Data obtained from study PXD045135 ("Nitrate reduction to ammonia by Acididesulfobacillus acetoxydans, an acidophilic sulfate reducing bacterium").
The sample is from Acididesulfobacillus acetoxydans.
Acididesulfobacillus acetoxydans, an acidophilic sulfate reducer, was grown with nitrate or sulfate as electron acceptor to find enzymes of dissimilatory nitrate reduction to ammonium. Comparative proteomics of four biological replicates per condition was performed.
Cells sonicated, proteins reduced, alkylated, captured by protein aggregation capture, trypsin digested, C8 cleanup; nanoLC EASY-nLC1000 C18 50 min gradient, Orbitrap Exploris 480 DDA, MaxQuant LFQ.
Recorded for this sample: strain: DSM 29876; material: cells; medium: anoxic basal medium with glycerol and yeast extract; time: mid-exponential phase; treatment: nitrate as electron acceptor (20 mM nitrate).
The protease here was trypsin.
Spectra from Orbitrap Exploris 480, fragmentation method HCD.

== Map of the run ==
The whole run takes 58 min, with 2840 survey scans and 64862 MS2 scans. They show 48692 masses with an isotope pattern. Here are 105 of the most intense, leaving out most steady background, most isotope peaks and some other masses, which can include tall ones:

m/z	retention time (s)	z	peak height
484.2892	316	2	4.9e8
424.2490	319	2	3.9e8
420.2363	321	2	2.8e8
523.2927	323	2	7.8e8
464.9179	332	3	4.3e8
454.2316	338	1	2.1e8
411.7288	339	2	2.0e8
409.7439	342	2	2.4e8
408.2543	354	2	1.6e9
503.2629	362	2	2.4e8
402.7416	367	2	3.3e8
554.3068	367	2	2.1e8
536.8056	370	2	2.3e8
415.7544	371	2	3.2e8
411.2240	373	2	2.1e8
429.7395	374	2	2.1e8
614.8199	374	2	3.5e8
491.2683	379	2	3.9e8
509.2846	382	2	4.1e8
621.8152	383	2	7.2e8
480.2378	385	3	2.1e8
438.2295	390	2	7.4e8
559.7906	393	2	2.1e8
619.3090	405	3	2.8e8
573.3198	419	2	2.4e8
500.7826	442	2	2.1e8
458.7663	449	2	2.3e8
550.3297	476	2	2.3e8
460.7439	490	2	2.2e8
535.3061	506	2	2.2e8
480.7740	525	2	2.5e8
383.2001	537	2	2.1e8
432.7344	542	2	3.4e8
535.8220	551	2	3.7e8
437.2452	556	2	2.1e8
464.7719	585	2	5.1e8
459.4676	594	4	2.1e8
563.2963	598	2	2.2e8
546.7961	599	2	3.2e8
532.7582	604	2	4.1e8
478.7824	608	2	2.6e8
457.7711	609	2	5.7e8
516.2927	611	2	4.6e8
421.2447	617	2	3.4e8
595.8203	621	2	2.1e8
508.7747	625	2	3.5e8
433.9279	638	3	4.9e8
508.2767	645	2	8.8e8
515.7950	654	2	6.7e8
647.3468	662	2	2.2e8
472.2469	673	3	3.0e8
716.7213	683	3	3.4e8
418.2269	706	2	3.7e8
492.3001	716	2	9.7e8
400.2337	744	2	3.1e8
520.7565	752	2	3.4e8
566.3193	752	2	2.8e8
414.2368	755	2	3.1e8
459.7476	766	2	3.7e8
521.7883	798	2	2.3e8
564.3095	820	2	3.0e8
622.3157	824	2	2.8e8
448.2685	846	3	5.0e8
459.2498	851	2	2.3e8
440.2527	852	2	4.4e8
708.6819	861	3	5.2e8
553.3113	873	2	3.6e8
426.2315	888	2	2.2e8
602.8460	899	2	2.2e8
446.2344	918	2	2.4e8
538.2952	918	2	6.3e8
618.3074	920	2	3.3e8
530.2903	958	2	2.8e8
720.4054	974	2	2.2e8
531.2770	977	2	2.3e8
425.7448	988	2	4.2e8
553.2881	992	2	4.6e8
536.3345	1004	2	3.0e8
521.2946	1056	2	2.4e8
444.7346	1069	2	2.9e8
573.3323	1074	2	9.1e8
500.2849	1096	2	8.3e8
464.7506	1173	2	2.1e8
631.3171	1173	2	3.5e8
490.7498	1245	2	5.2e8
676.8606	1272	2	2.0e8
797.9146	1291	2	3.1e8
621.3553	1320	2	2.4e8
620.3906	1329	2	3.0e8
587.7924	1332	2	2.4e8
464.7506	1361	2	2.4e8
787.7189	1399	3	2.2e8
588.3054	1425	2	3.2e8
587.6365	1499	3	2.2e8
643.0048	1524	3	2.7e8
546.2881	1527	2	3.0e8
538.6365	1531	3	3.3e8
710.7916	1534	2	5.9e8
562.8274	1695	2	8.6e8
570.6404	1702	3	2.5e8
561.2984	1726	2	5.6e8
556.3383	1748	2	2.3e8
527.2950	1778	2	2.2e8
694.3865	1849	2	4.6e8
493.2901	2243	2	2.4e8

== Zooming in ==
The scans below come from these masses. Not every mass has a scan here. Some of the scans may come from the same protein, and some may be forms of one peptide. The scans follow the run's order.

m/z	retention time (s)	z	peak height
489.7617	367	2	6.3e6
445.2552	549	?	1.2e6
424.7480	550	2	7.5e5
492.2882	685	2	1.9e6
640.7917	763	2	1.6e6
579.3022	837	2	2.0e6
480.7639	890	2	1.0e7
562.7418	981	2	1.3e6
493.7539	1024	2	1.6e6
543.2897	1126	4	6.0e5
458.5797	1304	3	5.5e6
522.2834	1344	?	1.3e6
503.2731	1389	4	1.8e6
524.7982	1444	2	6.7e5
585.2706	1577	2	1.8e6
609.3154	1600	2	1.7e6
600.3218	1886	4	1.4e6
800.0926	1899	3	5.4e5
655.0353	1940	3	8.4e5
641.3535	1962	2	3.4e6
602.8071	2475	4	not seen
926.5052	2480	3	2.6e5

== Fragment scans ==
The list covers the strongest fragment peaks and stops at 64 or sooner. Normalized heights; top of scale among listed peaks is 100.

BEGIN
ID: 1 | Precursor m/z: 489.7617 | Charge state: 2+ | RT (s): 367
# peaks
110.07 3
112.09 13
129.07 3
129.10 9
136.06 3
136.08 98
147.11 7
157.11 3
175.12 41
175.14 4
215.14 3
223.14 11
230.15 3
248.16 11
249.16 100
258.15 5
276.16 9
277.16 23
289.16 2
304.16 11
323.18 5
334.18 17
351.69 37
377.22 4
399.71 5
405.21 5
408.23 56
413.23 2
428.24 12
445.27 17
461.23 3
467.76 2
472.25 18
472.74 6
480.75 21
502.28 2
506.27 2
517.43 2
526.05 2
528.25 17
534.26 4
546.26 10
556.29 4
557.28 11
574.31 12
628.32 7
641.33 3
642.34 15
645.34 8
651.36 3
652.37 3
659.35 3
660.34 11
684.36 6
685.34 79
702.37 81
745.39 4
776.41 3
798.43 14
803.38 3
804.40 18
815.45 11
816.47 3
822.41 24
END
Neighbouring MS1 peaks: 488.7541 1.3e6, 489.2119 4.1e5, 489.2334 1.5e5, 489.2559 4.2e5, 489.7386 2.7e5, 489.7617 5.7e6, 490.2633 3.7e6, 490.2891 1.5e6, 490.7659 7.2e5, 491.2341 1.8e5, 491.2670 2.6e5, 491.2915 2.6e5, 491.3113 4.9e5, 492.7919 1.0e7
Annotation:
m/z 249.16: a2+
m/z 136.08: immonium Y
m/z 702.37: y7+
m/z 685.34: y7-NH3+
m/z 408.23: y8++
m/z 175.12: y1+
m/z 351.69: y7++
m/z 277.16: b2+
m/z 480.75: p-H2O++
m/z 804.40: b8+
m/z 334.18: b3+
m/z 445.27: y4+
m/z 798.43: y8-NH3+
m/z 112.09: immonium R-NH3
m/z 428.24: y4-NH3+
m/z 574.31: y5+
m/z 557.28: y5-NH3+
m/z 815.45: y8+
m/z 223.14: y4++
m/z 645.34: y6+
m/z 628.32: y6-NH3+
m/z 684.36: y7-H2O+
m/z 399.71: y8-NH3++
m/z 323.18: y6++
m/z 405.21: b4+
m/z 534.26: b5+
m/z 377.22: a4+
m/z 157.11: y1-H2O+
m/z 776.41: a8+
m/z 129.07: int(GA)
Top hit: YLGAEGGRR (confidence 99%)
From: UDP-N-acetylenolpyruvoylglucosamine reductase (murB, A0A8S0XCW5)

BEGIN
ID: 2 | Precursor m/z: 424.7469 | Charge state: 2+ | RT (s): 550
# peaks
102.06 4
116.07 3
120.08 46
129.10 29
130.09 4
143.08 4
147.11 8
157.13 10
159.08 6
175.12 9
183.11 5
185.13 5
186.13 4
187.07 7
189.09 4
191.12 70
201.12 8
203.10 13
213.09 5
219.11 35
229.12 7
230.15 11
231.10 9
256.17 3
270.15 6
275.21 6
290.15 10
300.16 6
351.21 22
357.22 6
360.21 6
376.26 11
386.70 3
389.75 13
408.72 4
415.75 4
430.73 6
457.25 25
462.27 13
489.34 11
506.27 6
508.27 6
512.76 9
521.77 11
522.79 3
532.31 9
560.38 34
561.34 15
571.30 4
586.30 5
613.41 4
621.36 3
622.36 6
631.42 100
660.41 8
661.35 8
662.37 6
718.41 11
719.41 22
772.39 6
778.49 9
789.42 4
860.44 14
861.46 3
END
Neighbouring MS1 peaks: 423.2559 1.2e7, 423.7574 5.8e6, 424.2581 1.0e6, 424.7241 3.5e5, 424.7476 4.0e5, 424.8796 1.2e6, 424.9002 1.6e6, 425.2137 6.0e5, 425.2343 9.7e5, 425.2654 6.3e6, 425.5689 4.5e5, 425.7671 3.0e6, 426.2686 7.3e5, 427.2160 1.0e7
Annotation:
m/z 561.34: y5+
m/z 462.27: y4+
m/z 175.12: y1+
m/z 660.41: y6+
m/z 270.15: b3-H2O+
m/z 189.09: b2+
m/z 415.75: p-H2O++
Top hit: STVVLSSR (confidence 90%)
From: Protein-arginine kinase (mcsB, A0A8S0WEE4)
Another precursor seems to contribute: AFAALTKK (2+, m/z 425.27): y1+ 147.11, b2+ 219.11, y2+ 275.21, b3+ 290.15, y3+ 376.26, y4+ 489.34, y5+ 560.38, y6+ 631.42, y7+ 778.49

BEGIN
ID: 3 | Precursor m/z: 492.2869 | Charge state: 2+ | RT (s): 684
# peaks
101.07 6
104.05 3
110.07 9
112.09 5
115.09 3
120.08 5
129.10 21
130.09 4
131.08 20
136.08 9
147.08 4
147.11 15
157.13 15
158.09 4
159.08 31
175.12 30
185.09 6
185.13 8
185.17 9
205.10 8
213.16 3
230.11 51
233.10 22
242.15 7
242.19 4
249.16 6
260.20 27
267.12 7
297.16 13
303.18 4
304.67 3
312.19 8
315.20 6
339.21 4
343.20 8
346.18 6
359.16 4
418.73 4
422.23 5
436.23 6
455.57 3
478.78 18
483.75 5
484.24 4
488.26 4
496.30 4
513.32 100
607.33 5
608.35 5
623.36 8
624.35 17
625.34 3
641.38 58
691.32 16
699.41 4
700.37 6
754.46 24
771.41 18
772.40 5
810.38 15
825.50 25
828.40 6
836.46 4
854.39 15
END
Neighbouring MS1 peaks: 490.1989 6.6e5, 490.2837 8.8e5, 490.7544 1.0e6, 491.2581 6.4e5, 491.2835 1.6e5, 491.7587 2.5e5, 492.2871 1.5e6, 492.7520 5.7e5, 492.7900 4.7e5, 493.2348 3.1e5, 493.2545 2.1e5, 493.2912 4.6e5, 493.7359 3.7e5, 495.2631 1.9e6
Annotation:
m/z 513.32: y4+
m/z 641.38: y5+
m/z 230.11: b3+
m/z 159.08: b2+
m/z 175.12: y1+
m/z 825.50: y7+
m/z 754.46: y6+
m/z 131.08: a2+
m/z 624.35: y5-NH3+
m/z 157.13: int(AI-CO)
m/z 185.13: int(AI)
m/z 343.20: b4+
m/z 242.15: int(IQ)
m/z 101.07: immonium Q
m/z 315.20: a4+
m/z 112.09: immonium R-NH3
m/z 339.21: int(IQP)
m/z 303.18: y2+
m/z 158.09: y1-NH3+
Top hit: SAAIQPLQR (confidence 99%)
From: Ribosomal RNA small subunit methyltransferase J (DEACI_2607, A0A8S0XC32)

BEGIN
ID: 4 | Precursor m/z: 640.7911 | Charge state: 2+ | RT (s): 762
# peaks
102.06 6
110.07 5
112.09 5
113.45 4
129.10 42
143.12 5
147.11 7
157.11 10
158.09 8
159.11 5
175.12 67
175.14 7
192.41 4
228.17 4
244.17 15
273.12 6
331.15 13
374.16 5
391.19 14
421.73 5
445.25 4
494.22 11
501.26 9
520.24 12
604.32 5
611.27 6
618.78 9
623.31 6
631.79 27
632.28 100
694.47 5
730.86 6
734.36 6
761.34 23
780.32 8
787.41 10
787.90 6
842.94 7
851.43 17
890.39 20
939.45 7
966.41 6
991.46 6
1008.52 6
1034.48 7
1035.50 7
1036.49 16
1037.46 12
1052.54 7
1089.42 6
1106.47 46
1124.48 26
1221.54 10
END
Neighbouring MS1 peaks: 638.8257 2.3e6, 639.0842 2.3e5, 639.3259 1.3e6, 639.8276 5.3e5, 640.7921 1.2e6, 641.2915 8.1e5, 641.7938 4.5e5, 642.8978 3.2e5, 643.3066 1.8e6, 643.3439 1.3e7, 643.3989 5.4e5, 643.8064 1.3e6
Annotation:
m/z 632.28: p-NH3++
m/z 175.12: y1+
m/z 1106.47: b9+
m/z 631.79: p-H2O++
m/z 1124.48: y9+
m/z 761.34: b6+
m/z 890.39: b7+
m/z 391.19: y3+
m/z 1037.46: y8+
m/z 520.24: y4+
m/z 157.11: y1-H2O+
m/z 501.26: b4+
m/z 158.09: y1-NH3+
m/z 780.32: y6+
m/z 1089.42: b9-NH3+
m/z 102.06: immonium E
m/z 966.41: y7+
m/z 273.12: y2-NH3+
m/z 112.09: immonium R-NH3
m/z 374.16: y3-NH3+
Top hit: RSAWMEETDR (confidence 99%)
From: Protein-arginine kinase (mcsB, A0A8S0WEE4)

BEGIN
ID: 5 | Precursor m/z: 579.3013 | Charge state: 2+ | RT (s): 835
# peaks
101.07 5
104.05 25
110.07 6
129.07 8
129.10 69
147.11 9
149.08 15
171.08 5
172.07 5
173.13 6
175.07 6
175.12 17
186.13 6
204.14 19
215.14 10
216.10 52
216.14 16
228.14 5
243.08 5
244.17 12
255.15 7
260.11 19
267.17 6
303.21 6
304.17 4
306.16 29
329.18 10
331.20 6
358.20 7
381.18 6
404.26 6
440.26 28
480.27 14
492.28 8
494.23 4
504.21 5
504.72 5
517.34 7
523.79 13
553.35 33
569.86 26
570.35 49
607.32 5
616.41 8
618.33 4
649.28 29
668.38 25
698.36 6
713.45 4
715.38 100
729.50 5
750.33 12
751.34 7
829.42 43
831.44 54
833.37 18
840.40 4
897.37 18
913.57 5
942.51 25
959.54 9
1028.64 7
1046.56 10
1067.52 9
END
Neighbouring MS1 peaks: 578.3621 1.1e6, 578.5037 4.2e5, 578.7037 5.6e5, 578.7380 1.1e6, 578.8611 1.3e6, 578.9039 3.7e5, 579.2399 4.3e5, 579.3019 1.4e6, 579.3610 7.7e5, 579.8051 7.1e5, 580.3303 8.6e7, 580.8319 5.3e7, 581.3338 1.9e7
Annotation:
m/z 715.38: y6+
m/z 216.10: b2+
m/z 829.42: y7+
m/z 942.51: y8+
m/z 175.12: y1+
m/z 329.18: b3+
m/z 358.20: y6++
m/z 698.36: y6-NH3+
m/z 304.17: y2+
m/z 618.33: y5+
Top hit: TNLNPNSLER (confidence 99%)
From: Glutamine--tRNA ligase (glnS, A0A8S0VX68)
Another precursor seems to contribute: QGNKLVLTVGK (2+, m/z 578.86): y1+ 147.11, y2+ 204.14, y3+ 303.21, y4+ 404.26, y5+ 517.34, y6+ 616.41, y7+ 729.50

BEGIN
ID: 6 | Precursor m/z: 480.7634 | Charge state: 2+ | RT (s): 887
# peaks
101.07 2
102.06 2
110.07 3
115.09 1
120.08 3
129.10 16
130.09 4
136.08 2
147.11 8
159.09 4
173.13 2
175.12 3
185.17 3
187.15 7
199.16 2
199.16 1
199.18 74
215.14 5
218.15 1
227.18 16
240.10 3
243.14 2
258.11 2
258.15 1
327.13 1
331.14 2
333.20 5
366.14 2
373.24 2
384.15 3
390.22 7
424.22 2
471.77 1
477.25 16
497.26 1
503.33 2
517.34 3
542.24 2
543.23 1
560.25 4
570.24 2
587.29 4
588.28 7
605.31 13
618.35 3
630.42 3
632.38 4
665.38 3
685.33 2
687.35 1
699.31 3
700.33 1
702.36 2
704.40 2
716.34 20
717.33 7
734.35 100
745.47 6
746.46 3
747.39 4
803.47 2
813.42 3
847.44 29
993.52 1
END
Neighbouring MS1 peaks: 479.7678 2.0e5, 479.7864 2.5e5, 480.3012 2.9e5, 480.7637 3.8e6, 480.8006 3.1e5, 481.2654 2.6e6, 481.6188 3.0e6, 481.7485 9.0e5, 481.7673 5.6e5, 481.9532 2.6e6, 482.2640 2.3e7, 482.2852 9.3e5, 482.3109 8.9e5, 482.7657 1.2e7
Annotation:
m/z 734.35: y6+
m/z 199.18: a2+
m/z 847.44: y7+
m/z 716.34: y6-H2O+
m/z 227.18: b2+
m/z 129.10: y1-H2O+
m/z 477.25: y4+
m/z 605.31: y5+
m/z 147.11: y1+
m/z 588.28: y5-NH3+
m/z 390.22: y3+
m/z 215.14: int(IE-CO)
m/z 333.20: y2+
m/z 159.09: immonium W
m/z 130.09: y1-NH3+
m/z 240.10: int(EQ-H2O)
m/z 424.22: y7++
m/z 243.14: int(IE)
m/z 102.06: immonium E
m/z 331.14: int(SGW)
m/z 101.07: immonium Q
m/z 258.11: int(EQ)
Top hit: LIEQSGWK (confidence 99%)
From: UDP-N-acetylenolpyruvoylglucosamine reductase (murB, A0A8S0XCW5)
Another precursor seems to contribute: IDRENGKISLGLK (3+, m/z 481.62): y5+ 517.34, y6+ 630.42, b6+ 685.33, b7+ 813.42

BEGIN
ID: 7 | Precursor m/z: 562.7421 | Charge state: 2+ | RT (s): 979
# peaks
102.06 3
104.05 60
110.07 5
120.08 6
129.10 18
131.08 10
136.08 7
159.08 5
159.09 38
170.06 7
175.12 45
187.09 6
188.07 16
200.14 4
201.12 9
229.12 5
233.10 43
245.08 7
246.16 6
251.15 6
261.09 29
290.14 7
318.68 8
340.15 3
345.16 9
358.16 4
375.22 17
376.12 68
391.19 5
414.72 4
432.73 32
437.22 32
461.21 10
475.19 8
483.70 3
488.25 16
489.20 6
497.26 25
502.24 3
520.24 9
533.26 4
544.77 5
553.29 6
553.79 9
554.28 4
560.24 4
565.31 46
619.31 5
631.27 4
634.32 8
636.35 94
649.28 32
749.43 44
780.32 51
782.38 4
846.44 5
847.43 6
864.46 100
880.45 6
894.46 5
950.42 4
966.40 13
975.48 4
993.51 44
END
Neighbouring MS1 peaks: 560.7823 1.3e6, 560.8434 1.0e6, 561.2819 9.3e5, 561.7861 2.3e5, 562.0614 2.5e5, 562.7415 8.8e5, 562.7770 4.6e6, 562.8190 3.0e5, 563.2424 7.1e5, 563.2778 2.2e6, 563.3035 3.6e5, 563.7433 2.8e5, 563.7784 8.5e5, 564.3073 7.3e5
Against scan 4, this peptide measures about 156.10 Da lighter. Shared peaks include that scan's y1+, y3+, y4+, y6+ and y7+. Shifted by that mass: that scan's b4+ to 345.16 (b3+ here).
Annotation:
m/z 104.05: immonium M
m/z 780.32: y6+
m/z 175.12: y1+
m/z 159.09: immonium W
m/z 649.28: y5+
m/z 966.40: y7+
m/z 131.08: a2+
m/z 520.24: y4+
m/z 345.16: b3+
m/z 475.19: y7-NH3++
m/z 290.14: y2+
m/z 159.08: b2+
m/z 391.19: y3+
m/z 631.27: y5-H2O+
m/z 102.06: immonium E
m/z 483.70: y7++
Top hit: SAWMEETDR (confidence 99%)
From: Protein-arginine kinase (mcsB, A0A8S0WEE4)

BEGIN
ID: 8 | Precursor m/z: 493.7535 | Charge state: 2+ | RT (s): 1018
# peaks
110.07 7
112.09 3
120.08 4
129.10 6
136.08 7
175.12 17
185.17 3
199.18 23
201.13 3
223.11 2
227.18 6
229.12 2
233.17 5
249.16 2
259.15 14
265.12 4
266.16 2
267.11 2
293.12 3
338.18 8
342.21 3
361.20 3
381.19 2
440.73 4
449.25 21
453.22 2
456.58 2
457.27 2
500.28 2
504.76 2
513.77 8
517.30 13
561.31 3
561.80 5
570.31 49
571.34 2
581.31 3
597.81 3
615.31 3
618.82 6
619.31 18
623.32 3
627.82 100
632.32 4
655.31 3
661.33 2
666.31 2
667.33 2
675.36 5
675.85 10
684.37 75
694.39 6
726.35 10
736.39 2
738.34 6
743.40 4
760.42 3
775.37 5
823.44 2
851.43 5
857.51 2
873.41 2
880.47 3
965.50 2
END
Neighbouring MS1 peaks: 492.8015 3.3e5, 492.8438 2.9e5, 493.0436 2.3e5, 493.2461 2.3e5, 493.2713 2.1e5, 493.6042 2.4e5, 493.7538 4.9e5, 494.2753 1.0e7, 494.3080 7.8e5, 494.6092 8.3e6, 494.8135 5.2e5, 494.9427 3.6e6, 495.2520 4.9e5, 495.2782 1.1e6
Annotation:
m/z 175.12: y1+
m/z 338.18: b3+
m/z 110.07: immonium H
m/z 201.13: b2+
m/z 112.09: immonium R-NH3
m/z 873.41: y7+
Top hit: ISHAEHHR (confidence 90%)
From: Glutamine--tRNA ligase (glnS, A0A8S0VX68)

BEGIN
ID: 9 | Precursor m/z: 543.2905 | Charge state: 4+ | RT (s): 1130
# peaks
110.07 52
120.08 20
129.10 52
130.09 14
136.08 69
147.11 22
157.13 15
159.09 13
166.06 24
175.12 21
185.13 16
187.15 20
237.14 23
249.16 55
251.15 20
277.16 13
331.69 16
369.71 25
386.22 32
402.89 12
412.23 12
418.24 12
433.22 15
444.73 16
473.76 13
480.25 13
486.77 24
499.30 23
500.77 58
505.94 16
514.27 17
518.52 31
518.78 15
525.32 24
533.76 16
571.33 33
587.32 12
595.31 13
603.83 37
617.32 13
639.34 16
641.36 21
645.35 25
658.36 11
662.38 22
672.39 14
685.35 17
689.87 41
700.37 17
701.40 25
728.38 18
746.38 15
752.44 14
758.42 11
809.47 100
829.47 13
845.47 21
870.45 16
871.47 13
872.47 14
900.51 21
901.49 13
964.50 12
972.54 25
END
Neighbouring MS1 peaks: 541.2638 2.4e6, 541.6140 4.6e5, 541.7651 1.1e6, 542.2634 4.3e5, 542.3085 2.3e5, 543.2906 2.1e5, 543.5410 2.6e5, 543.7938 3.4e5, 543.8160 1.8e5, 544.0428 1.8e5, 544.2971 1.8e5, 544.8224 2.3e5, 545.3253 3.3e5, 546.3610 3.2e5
Annotation:
m/z 136.08: immonium Y
m/z 129.10: y1-H2O+
m/z 110.07: immonium H
m/z 603.83: y11++
m/z 518.52: y18++++
m/z 645.35: y17+++
m/z 369.71: b6++
m/z 525.32: y5+
m/z 237.14: b2+
m/z 147.11: y1+
m/z 662.38: y6+
m/z 641.36: b5+
m/z 120.08: immonium F
m/z 331.69: y6++
m/z 518.78: y18++++ M+1
m/z 746.38: b13-NH3++
m/z 130.09: y1-NH3+
m/z 473.76: b8-H2O++
m/z 595.31: y11-NH3++
m/z 871.47: b15-NH3++
m/z 412.23: y4+
m/z 418.24: b7++
m/z 402.89: y11+++
m/z 964.50: b8+
Top hit: VHTRFPPEPNGYLHIGHAK (confidence 99%)
From: Glutamine--tRNA ligase (glnS, A0A8S0VX68)

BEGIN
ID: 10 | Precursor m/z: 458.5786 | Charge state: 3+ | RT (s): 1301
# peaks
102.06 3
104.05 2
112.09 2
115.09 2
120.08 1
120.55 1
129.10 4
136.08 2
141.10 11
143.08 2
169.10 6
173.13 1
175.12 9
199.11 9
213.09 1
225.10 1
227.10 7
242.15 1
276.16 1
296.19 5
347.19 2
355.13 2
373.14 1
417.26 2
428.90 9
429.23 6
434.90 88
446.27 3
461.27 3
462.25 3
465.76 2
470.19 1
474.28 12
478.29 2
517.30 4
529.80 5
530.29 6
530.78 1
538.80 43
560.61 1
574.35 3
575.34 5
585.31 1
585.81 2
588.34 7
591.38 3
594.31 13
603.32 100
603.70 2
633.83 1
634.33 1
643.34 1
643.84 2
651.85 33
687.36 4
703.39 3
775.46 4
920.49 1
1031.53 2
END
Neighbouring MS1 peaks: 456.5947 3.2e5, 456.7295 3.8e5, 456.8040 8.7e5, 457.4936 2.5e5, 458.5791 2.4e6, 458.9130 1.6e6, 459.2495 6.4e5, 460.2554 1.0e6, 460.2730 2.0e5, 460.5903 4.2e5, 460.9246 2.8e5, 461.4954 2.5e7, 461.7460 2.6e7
Annotation:
m/z 603.32: y9++
m/z 434.90: y10+++
m/z 538.80: y8++
m/z 651.85: y10++
m/z 594.31: y9-H2O++
m/z 474.28: y7++
m/z 141.10: a2+
m/z 199.11: int(PE-CO)
m/z 175.12: y1+
m/z 227.10: int(PE)
m/z 530.29: y8-NH3++
m/z 169.10: b2+
m/z 529.80: y8-H2O++
m/z 296.19: y4++
m/z 687.36: p++
m/z 461.27: y3-NH3+
m/z 591.38: y4+
m/z 574.35: y4-NH3+
m/z 102.06: immonium E
m/z 703.39: y5-NH3+
m/z 417.26: y6++
m/z 355.13: int(EEN-H2O)
m/z 478.29: y3+
m/z 465.76: y7-NH3++
m/z 112.09: immonium R-NH3
m/z 643.84: y10-NH3++ M+1
m/z 643.34: y10-NH3++
m/z 120.08: immonium F
m/z 470.19: int(PEEN)
m/z 373.14: int(EEN)
Top hit: APEENLELFRR (confidence 99%)
From: Glutamine--tRNA ligase (glnS, A0A8S0VX68)
Another precursor seems to contribute: MNKAELVAAVAEK (3+, m/z 458.59): y2+ 276.16, y3+ 347.19, y4+ 446.27, y5+ 517.30, y6+ 588.34

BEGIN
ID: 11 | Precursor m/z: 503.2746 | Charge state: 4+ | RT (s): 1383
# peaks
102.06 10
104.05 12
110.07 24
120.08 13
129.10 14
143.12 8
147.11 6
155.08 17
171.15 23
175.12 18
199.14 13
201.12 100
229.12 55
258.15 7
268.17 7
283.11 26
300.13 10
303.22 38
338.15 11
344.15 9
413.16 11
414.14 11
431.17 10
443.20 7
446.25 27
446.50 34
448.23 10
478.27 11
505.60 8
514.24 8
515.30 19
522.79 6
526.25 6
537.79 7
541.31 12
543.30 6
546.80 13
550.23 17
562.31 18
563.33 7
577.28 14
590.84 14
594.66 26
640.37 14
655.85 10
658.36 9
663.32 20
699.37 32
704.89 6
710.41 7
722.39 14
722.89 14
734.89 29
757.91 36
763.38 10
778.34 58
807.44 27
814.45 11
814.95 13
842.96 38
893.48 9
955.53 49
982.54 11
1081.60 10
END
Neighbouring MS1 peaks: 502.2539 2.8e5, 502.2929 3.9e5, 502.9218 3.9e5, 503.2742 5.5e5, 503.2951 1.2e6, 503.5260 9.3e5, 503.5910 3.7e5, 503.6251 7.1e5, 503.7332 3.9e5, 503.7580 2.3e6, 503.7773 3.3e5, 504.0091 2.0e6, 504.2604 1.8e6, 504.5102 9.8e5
Annotation:
m/z 201.12: a2+
m/z 229.12: b2+
m/z 842.96: y15++
m/z 757.91: y13++
m/z 446.50: y16++++ M+1
m/z 446.25: y16++++
m/z 594.66: y16+++
m/z 110.07: immonium H
m/z 175.12: y1+
m/z 562.31: y15+++
m/z 722.89: y12++ M+1
m/z 722.39: y12++
m/z 814.95: y14++ M+1
m/z 120.08: immonium F
m/z 814.45: y14++
m/z 478.27: b5-H2O+
m/z 102.06: immonium E
m/z 658.36: y11++
m/z 505.60: y13+++
m/z 268.17: int(PGL)
m/z 563.33: y4+
m/z 710.41: y5+
m/z 543.30: y14+++
Top hit: VEPGLAQARPGSHFQFLR (confidence 99%)
From: Glutamine--tRNA ligase (glnS, A0A8S0VX68)
Another precursor seems to contribute: QGNMLASAFHPELTPDKR (4+, m/z 503.76): b3+ 300.13, y2+ 303.22, b4+ 431.17, y4+ 515.30, y8+ 955.53

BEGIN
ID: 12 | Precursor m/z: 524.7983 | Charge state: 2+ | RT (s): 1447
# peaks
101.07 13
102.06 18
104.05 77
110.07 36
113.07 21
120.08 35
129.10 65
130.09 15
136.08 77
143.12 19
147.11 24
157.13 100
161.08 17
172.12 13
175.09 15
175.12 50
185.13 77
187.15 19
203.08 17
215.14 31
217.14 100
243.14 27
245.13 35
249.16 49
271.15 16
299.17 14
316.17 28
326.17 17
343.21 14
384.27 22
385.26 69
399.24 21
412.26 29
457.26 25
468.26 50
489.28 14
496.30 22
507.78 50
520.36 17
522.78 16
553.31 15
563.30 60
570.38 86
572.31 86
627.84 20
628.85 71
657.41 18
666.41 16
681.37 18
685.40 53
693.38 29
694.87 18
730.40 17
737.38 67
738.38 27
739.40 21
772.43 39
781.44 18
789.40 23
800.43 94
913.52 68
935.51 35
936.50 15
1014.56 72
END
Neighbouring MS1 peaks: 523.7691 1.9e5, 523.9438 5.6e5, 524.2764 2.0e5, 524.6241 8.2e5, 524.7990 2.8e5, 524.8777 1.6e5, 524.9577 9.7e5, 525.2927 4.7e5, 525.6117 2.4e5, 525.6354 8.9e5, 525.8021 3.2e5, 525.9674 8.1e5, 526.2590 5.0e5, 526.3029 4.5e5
Annotation:
m/z 136.08: immonium Y
m/z 129.10: y1-H2O+
m/z 468.26: y7++
m/z 249.16: a2+
m/z 772.43: y6+
m/z 110.07: immonium H
m/z 935.51: y7+
m/z 120.08: immonium F
m/z 147.11: y1+
m/z 789.40: b6+
m/z 657.41: y5+
m/z 520.36: y4+
m/z 130.09: y1-NH3+
Top hit: LYDHLFLK (confidence 99%)
From: Glutamine--tRNA ligase (glnS, A0A8S0VX68)
Another precursor seems to contribute: RIEPGQLDQLLHR (3+, m/z 525.63): y1+ 175.12, b3+ 399.24, b5+ 553.31, y5+ 666.41, b6+ 681.37, y6+ 781.44

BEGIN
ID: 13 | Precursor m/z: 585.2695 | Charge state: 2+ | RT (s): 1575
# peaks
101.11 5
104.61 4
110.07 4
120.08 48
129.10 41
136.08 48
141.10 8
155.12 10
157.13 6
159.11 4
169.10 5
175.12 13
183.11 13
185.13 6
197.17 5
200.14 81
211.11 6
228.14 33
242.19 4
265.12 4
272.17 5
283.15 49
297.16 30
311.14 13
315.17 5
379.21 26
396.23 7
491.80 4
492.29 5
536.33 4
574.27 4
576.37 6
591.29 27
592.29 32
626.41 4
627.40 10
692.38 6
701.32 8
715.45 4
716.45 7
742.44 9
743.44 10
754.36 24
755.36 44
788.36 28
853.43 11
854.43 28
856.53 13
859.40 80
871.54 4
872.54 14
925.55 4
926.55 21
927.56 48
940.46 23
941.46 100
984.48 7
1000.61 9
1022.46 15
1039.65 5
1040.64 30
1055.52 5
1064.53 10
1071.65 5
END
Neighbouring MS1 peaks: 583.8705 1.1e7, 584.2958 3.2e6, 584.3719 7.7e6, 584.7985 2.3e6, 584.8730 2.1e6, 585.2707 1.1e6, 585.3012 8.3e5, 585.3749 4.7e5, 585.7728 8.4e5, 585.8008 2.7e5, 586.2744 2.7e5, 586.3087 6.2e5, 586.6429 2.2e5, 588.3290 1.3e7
Annotation:
m/z 859.40: y7+
m/z 283.15: a2+
m/z 120.08: immonium F
m/z 136.08: immonium Y
m/z 788.36: y6+
m/z 1022.46: y8+
m/z 311.14: b2+
m/z 175.12: y1+
m/z 701.32: y5+
Top hit: FYASDYFTR (confidence 99%)
From: Glutamine--tRNA ligase (glnS, A0A8S0VX68)
Another precursor seems to contribute: NLSVYPDFGR (2+, m/z 584.30): b2+ 228.14, b3+ 315.17, y3+ 379.21, y5+ 591.29, y6+ 754.36, y7+ 853.43, y8+ 940.46

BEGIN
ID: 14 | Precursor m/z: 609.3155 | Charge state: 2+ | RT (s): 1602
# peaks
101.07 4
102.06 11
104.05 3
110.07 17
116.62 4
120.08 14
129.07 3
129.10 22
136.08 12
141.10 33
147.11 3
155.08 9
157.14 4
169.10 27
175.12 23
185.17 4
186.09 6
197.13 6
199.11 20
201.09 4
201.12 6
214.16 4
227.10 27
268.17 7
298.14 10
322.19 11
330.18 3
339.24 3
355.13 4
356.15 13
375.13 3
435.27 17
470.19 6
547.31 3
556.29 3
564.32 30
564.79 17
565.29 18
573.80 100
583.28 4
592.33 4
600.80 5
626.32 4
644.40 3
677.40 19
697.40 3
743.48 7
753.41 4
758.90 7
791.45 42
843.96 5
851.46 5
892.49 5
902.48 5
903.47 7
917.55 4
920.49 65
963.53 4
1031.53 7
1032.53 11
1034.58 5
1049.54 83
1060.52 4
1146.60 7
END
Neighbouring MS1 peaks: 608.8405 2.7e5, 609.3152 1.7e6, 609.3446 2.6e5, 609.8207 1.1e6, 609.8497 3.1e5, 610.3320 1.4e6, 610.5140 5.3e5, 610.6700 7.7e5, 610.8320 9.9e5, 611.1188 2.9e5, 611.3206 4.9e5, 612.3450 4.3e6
Against scan 10, this peptide measures about 156.10 Da lighter. The peaks in common include that scan's b2+ and y1+. Moved by the same mass, divided by the ion's charge: that scan's y3+ to 322.19 (y2+ here), y4+ to 435.27 (y3+ here), y10++ to 573.80 (y9++ here).
Annotation:
m/z 573.80: y9++
m/z 1049.54: y8+
m/z 920.49: y7+
m/z 791.45: y6+
m/z 141.10: a2+
m/z 564.32: y4+
m/z 227.10: int(PE)
m/z 169.10: b2+
m/z 175.12: y1+
m/z 199.11: int(PE-CO)
m/z 677.40: y5+
m/z 565.29: y9-NH3++
m/z 435.27: y3+
m/z 564.79: y9-H2O++
m/z 120.08: immonium F
m/z 356.15: int(PEE)
m/z 322.19: y2+
m/z 102.06: immonium E
m/z 298.14: b3+
m/z 1146.60: y9+
m/z 903.47: y7-NH3+
m/z 1031.53: y8-H2O+
m/z 470.19: int(PEEN)
m/z 902.48: y7-H2O+
m/z 600.80: p-NH3++
m/z 583.28: int(PEENL)
Top hit: APEENLELFR (confidence 99%)
From: Glutamine--tRNA ligase (glnS, A0A8S0VX68)

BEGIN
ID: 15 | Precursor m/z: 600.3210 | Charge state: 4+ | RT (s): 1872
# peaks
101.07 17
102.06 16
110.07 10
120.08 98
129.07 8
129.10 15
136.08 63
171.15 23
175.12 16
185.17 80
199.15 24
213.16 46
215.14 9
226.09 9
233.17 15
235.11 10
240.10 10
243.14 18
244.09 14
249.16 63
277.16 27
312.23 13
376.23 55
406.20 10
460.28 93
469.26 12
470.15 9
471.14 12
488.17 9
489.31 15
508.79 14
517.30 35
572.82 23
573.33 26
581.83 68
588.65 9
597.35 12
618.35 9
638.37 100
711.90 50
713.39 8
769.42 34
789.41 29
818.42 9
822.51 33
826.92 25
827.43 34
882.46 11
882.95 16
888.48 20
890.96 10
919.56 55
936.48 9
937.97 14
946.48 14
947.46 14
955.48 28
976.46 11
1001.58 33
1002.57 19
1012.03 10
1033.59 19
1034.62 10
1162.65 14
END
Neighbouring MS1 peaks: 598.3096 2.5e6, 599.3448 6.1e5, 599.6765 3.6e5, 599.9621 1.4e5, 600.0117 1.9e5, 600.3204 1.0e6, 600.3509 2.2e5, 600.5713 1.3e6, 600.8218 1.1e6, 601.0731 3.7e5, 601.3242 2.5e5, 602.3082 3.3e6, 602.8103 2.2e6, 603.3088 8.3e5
Annotation:
m/z 638.37: y10++
m/z 120.08: immonium F
m/z 460.28: y7++
m/z 185.17: a2+
m/z 581.83: y9++
m/z 136.08: immonium Y
m/z 249.16: int(LY-CO)
m/z 919.56: y7+
m/z 376.23: b3+
m/z 711.90: y11++
m/z 213.16: b2+
m/z 517.30: y8++
m/z 769.42: y12++
m/z 822.51: y6+
m/z 955.48: y15++
m/z 277.16: int(LY)
m/z 573.33: y9-H2O++ M+1
m/z 826.92: y13++
m/z 572.82: y9-H2O++
m/z 1033.59: y8+
m/z 243.14: int(IE)
m/z 101.07: immonium Q
m/z 102.06: immonium E
m/z 882.95: y14-NH3++ M+1
m/z 175.12: y1+
m/z 489.31: b4+
m/z 946.48: y15-H2O++
m/z 1162.65: y9+
m/z 244.09: int(QD)
m/z 508.79: y8-NH3++
m/z 597.35: y4+
m/z 469.26: y3+
m/z 976.46: b8+
m/z 882.46: y14-NH3++
m/z 1012.03: y16++
m/z 890.96: y14++
m/z 406.20: int(YIE)
m/z 818.42: y13-NH3++
m/z 618.35: b5+
m/z 488.17: int(EQDD)
Top hit: VLYIEQDDFLENPPKKFFR (confidence 99%)
From: Glutamine--tRNA ligase (glnS, A0A8S0VX68)

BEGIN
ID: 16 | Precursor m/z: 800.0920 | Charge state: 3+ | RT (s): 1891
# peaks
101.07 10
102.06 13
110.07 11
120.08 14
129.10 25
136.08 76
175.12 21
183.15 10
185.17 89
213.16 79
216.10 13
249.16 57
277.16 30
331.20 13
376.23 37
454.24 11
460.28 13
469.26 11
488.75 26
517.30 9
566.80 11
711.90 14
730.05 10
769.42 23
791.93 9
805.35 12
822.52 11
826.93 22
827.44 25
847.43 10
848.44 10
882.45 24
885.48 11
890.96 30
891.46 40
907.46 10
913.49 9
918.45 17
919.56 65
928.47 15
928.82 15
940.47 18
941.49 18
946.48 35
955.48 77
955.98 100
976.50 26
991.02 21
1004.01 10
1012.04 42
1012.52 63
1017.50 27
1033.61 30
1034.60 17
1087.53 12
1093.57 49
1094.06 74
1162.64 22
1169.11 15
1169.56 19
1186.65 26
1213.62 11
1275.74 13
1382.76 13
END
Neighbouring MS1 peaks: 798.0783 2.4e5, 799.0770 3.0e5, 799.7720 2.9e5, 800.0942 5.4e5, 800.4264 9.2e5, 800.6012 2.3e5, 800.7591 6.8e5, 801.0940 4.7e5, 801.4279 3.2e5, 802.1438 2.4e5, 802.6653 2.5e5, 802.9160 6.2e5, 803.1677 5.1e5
The same neutral mass as scan 15, in a different charge state and at about the same time. Recurring here: that scan's y8++, y9+, y11++, y12++, y13++, y14++, y15++ and y16++.
Annotation:
m/z 955.98: y15++ M+1
m/z 185.17: a2+
m/z 213.16: b2+
m/z 955.48: y15++
m/z 136.08: immonium Y
m/z 1094.06: y17++ M+1
m/z 919.56: y7+
m/z 249.16: int(LY-CO)
m/z 1093.57: y17++
m/z 1012.04: y16++
m/z 891.46: y14++ M+1
m/z 376.23: b3+
m/z 946.48: y15-H2O++
m/z 1033.61: y8+
m/z 890.96: y14++
m/z 277.16: int(LY)
m/z 827.44: y13++ M+1
m/z 882.45: y14-NH3++
m/z 769.42: y12++
m/z 1162.64: y9+
m/z 826.93: y13++
m/z 175.12: y1+
m/z 120.08: immonium F
m/z 711.90: y11++
m/z 102.06: immonium E
m/z 460.28: y7++
m/z 1275.74: y10+
m/z 469.26: y3+
m/z 822.52: y6+
m/z 101.07: immonium Q
m/z 517.30: y8++
Top hit: VLYIEQDDFLENPPKKFFR (confidence 99%)
From: Glutamine--tRNA ligase (glnS, A0A8S0VX68)

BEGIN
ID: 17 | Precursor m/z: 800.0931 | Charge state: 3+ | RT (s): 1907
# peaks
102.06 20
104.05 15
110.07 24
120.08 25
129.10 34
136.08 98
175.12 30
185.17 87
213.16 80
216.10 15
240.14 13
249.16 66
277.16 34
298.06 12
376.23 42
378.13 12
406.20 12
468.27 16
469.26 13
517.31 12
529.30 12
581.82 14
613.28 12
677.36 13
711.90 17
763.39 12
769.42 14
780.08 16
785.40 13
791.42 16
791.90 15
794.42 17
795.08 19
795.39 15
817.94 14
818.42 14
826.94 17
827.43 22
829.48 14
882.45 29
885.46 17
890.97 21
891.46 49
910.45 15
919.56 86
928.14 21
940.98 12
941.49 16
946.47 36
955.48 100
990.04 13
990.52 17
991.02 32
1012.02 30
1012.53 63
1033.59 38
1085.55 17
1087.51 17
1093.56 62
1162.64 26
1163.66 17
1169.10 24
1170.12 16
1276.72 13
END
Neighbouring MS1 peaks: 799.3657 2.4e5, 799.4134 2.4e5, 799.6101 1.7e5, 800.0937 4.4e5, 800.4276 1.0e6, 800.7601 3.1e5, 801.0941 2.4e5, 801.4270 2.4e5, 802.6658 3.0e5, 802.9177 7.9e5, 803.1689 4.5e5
The same neutral mass as scan 15, in a different charge state. Recurring here: that scan's y9+, y9++, y11++, y12++, y13++, y14++, y15++ and y16++.
Annotation:
m/z 955.48: y15++
m/z 136.08: immonium Y
m/z 185.17: a2+
m/z 919.56: y7+
m/z 213.16: b2+
m/z 249.16: int(LY-CO)
m/z 1012.53: y16++ M+1
m/z 1093.56: y17++
m/z 376.23: b3+
m/z 1033.59: y8+
m/z 946.47: y15-H2O++
m/z 277.16: int(LY)
m/z 1012.02: y16++
m/z 175.12: y1+
m/z 882.45: y14-NH3++
m/z 1162.64: y9+
m/z 120.08: immonium F
m/z 890.97: y14++
m/z 102.06: immonium E
m/z 794.42: p-NH3+++
m/z 826.94: y13++
m/z 711.90: y11++
m/z 581.82: y9++
m/z 818.42: y13-NH3++
m/z 769.42: y12++
m/z 469.26: y3+
m/z 517.31: y8++
m/z 378.13: int(DDF)
Top hit: VLYIEQDDFLENPPKKFFR (confidence 99%)
From: Glutamine--tRNA ligase (glnS, A0A8S0VX68)

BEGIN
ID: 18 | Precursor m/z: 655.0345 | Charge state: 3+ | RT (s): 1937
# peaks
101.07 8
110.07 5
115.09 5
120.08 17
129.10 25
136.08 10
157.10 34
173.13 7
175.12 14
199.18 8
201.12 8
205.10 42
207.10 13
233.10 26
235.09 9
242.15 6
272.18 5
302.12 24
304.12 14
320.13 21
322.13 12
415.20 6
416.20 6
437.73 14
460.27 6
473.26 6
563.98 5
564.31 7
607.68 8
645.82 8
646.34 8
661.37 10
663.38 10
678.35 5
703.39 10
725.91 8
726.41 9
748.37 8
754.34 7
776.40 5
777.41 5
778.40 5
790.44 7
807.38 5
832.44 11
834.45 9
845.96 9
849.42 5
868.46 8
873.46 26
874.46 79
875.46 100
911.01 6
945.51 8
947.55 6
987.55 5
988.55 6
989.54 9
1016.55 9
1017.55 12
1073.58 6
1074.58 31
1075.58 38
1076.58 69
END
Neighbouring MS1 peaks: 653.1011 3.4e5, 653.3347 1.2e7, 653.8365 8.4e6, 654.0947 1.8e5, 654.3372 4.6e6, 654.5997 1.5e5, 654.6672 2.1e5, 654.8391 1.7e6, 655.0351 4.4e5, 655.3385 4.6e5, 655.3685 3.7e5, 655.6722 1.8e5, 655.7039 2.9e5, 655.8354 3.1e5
Annotation:
m/z 175.12: y1+
m/z 832.44: y6+
m/z 703.39: y5+
m/z 726.41: y12++ M+1
m/z 1016.55: y8+
m/z 845.96: y14-NH3++
m/z 834.45: b8+
m/z 607.68: y15+++
m/z 945.51: y7+
m/z 101.07: immonium Q
m/z 725.91: y12++
m/z 790.44: y13++
m/z 947.55: b9+
m/z 911.01: y15++
m/z 460.27: y3+
m/z 473.26: y7++
m/z 110.07: immonium H
m/z 115.09: a2+
Top hit: AALQEHALLALEDKVWR (confidence 90%)
From: Protein-arginine kinase (mcsB, A0A8S0WEE4)

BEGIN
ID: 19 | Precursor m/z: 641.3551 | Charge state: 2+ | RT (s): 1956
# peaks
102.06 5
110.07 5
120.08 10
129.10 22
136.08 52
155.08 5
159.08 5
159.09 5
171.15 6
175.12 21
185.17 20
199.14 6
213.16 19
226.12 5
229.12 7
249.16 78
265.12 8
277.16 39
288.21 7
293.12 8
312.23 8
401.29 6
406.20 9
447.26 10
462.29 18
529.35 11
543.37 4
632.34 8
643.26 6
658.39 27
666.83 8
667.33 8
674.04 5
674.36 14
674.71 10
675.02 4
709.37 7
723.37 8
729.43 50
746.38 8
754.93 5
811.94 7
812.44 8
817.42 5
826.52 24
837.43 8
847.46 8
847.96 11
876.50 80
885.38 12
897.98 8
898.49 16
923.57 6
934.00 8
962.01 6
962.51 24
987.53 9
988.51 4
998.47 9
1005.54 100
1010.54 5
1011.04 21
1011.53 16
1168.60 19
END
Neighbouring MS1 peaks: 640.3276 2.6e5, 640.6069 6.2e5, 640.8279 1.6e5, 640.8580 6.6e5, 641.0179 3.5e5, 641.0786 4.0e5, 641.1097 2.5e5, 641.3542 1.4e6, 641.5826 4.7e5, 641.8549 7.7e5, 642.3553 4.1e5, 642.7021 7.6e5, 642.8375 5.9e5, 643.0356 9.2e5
Annotation:
m/z 1005.54: y8+
m/z 876.50: y7+
m/z 249.16: a2+
m/z 136.08: immonium Y
m/z 729.43: y6+
m/z 277.16: b2+
m/z 658.39: y5+
m/z 175.12: y1+
m/z 1168.60: y9+
m/z 529.35: y4+
m/z 120.08: immonium F
m/z 987.53: y8-H2O+
m/z 406.20: b3+
m/z 293.12: int(YE)
m/z 632.34: p-H2O++
m/z 265.12: int(YE-CO)
m/z 288.21: y2+
m/z 401.29: y3+
m/z 102.06: immonium E
m/z 988.51: y8-NH3+
Top hit: LYEFAEQLIR (confidence 90%)
From: Glutamine--tRNA ligase (glnS, A0A8S0VX68)
Another precursor seems to contribute: SASMHELELPPSVLAIAR (3+, m/z 641.02): b2+ 159.08, y5+ 543.37, b6+ 643.26, y8+ 826.52, b8+ 885.38, y9+ 923.57, b9+ 998.47

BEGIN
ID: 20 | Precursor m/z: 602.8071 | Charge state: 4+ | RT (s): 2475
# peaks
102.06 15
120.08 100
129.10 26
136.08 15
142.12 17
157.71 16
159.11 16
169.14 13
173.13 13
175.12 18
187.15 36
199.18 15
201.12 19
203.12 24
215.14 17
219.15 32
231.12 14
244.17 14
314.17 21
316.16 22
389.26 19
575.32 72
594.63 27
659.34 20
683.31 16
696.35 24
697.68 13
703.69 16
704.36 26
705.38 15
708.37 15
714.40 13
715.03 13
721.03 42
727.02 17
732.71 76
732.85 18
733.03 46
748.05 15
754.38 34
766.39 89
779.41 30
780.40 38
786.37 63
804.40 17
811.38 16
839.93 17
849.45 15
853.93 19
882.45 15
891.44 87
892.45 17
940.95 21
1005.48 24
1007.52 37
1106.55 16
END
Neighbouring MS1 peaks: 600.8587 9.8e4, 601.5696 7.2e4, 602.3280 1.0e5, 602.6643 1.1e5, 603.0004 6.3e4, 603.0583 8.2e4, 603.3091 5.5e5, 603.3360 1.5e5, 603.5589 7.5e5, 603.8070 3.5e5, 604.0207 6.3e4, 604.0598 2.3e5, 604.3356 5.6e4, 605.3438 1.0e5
Annotation: none
Top hit: unidentified

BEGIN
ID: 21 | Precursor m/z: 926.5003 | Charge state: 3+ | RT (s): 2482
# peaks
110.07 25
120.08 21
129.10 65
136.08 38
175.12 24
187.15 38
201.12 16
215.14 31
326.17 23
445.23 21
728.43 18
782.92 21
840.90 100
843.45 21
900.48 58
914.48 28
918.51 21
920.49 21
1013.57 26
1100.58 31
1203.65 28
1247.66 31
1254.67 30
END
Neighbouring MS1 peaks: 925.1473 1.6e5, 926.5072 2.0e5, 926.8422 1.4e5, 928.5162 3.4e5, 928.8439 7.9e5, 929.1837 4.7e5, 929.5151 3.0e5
Annotation:
m/z 900.48: y8+
m/z 136.08: immonium Y
m/z 187.15: a2+
m/z 215.14: b2+
m/z 1100.58: y10+
m/z 1013.57: y9+
m/z 175.12: y1+
m/z 326.17: b3-H2O+
m/z 445.23: b4+
m/z 920.49: p-H2O+++
m/z 782.92: b14++
m/z 728.43: y6+
m/z 201.12: int(TV)
Top hit: TLETVTVEGEKLTYLSLGDLTPIER (confidence 90%)
From: Protein-arginine kinase (mcsB, A0A8S0WEE4)

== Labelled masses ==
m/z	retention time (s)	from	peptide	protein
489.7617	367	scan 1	YLGAEGGRR	murB
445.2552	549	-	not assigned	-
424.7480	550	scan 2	STVVLSSR	mcsB
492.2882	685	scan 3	SAAIQPLQR	Ribosomal RNA small subunit methyltransferase J (A0A8S0XC32)
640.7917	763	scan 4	RSAWMEETDR	mcsB
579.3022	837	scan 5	TNLNPNSLER	glnS
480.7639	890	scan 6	LIEQSGWK	murB
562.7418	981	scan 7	SAWMEETDR	mcsB
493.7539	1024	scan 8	ISHAEHHR	glnS
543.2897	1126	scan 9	VHTRFPPEPNGYLHIGHAK	glnS
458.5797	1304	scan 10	APEENLELFRR	glnS
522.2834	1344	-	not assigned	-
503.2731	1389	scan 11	VEPGLAQARPGSHFQFLR	glnS
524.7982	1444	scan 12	LYDHLFLK	glnS
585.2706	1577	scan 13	FYASDYFTR	glnS
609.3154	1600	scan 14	APEENLELFR	glnS
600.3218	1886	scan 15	VLYIEQDDFLENPPKKFFR	glnS
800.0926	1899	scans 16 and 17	VLYIEQDDFLENPPKKFFR	glnS
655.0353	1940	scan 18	AALQEHALLALEDKVWR	mcsB
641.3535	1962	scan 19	LYEFAEQLIR	glnS
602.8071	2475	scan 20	not assigned	-
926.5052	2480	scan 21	TLETVTVEGEKLTYLSLGDLTPIER	mcsB

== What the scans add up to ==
- Scans 1 and 6: 2 peptides of UDP-N-acetylenolpyruvoylglucosamine reductase (murB, A0A8S0XCW5). These scans cover residues 252-259 and 312-320 of its 320 residues.
- Scans 2, 4, 7, 18 and 21: 5 peptides of Protein-arginine kinase (mcsB, A0A8S0WEE4). These scans cover residues 32-49, 80-104 and 276-292 of its 374 residues.
- Scans 5, 8, 9, 10, 11, 12, 13, 14, 15, 16, 17 and 19: 10 peptides of Glutamine--tRNA ligase (glnS, A0A8S0VX68). These scans cover residues 37-55, 107-125, 159-169, 203-210, 395-413, 483-490, 504-513 and 519-536 of its 573 residues.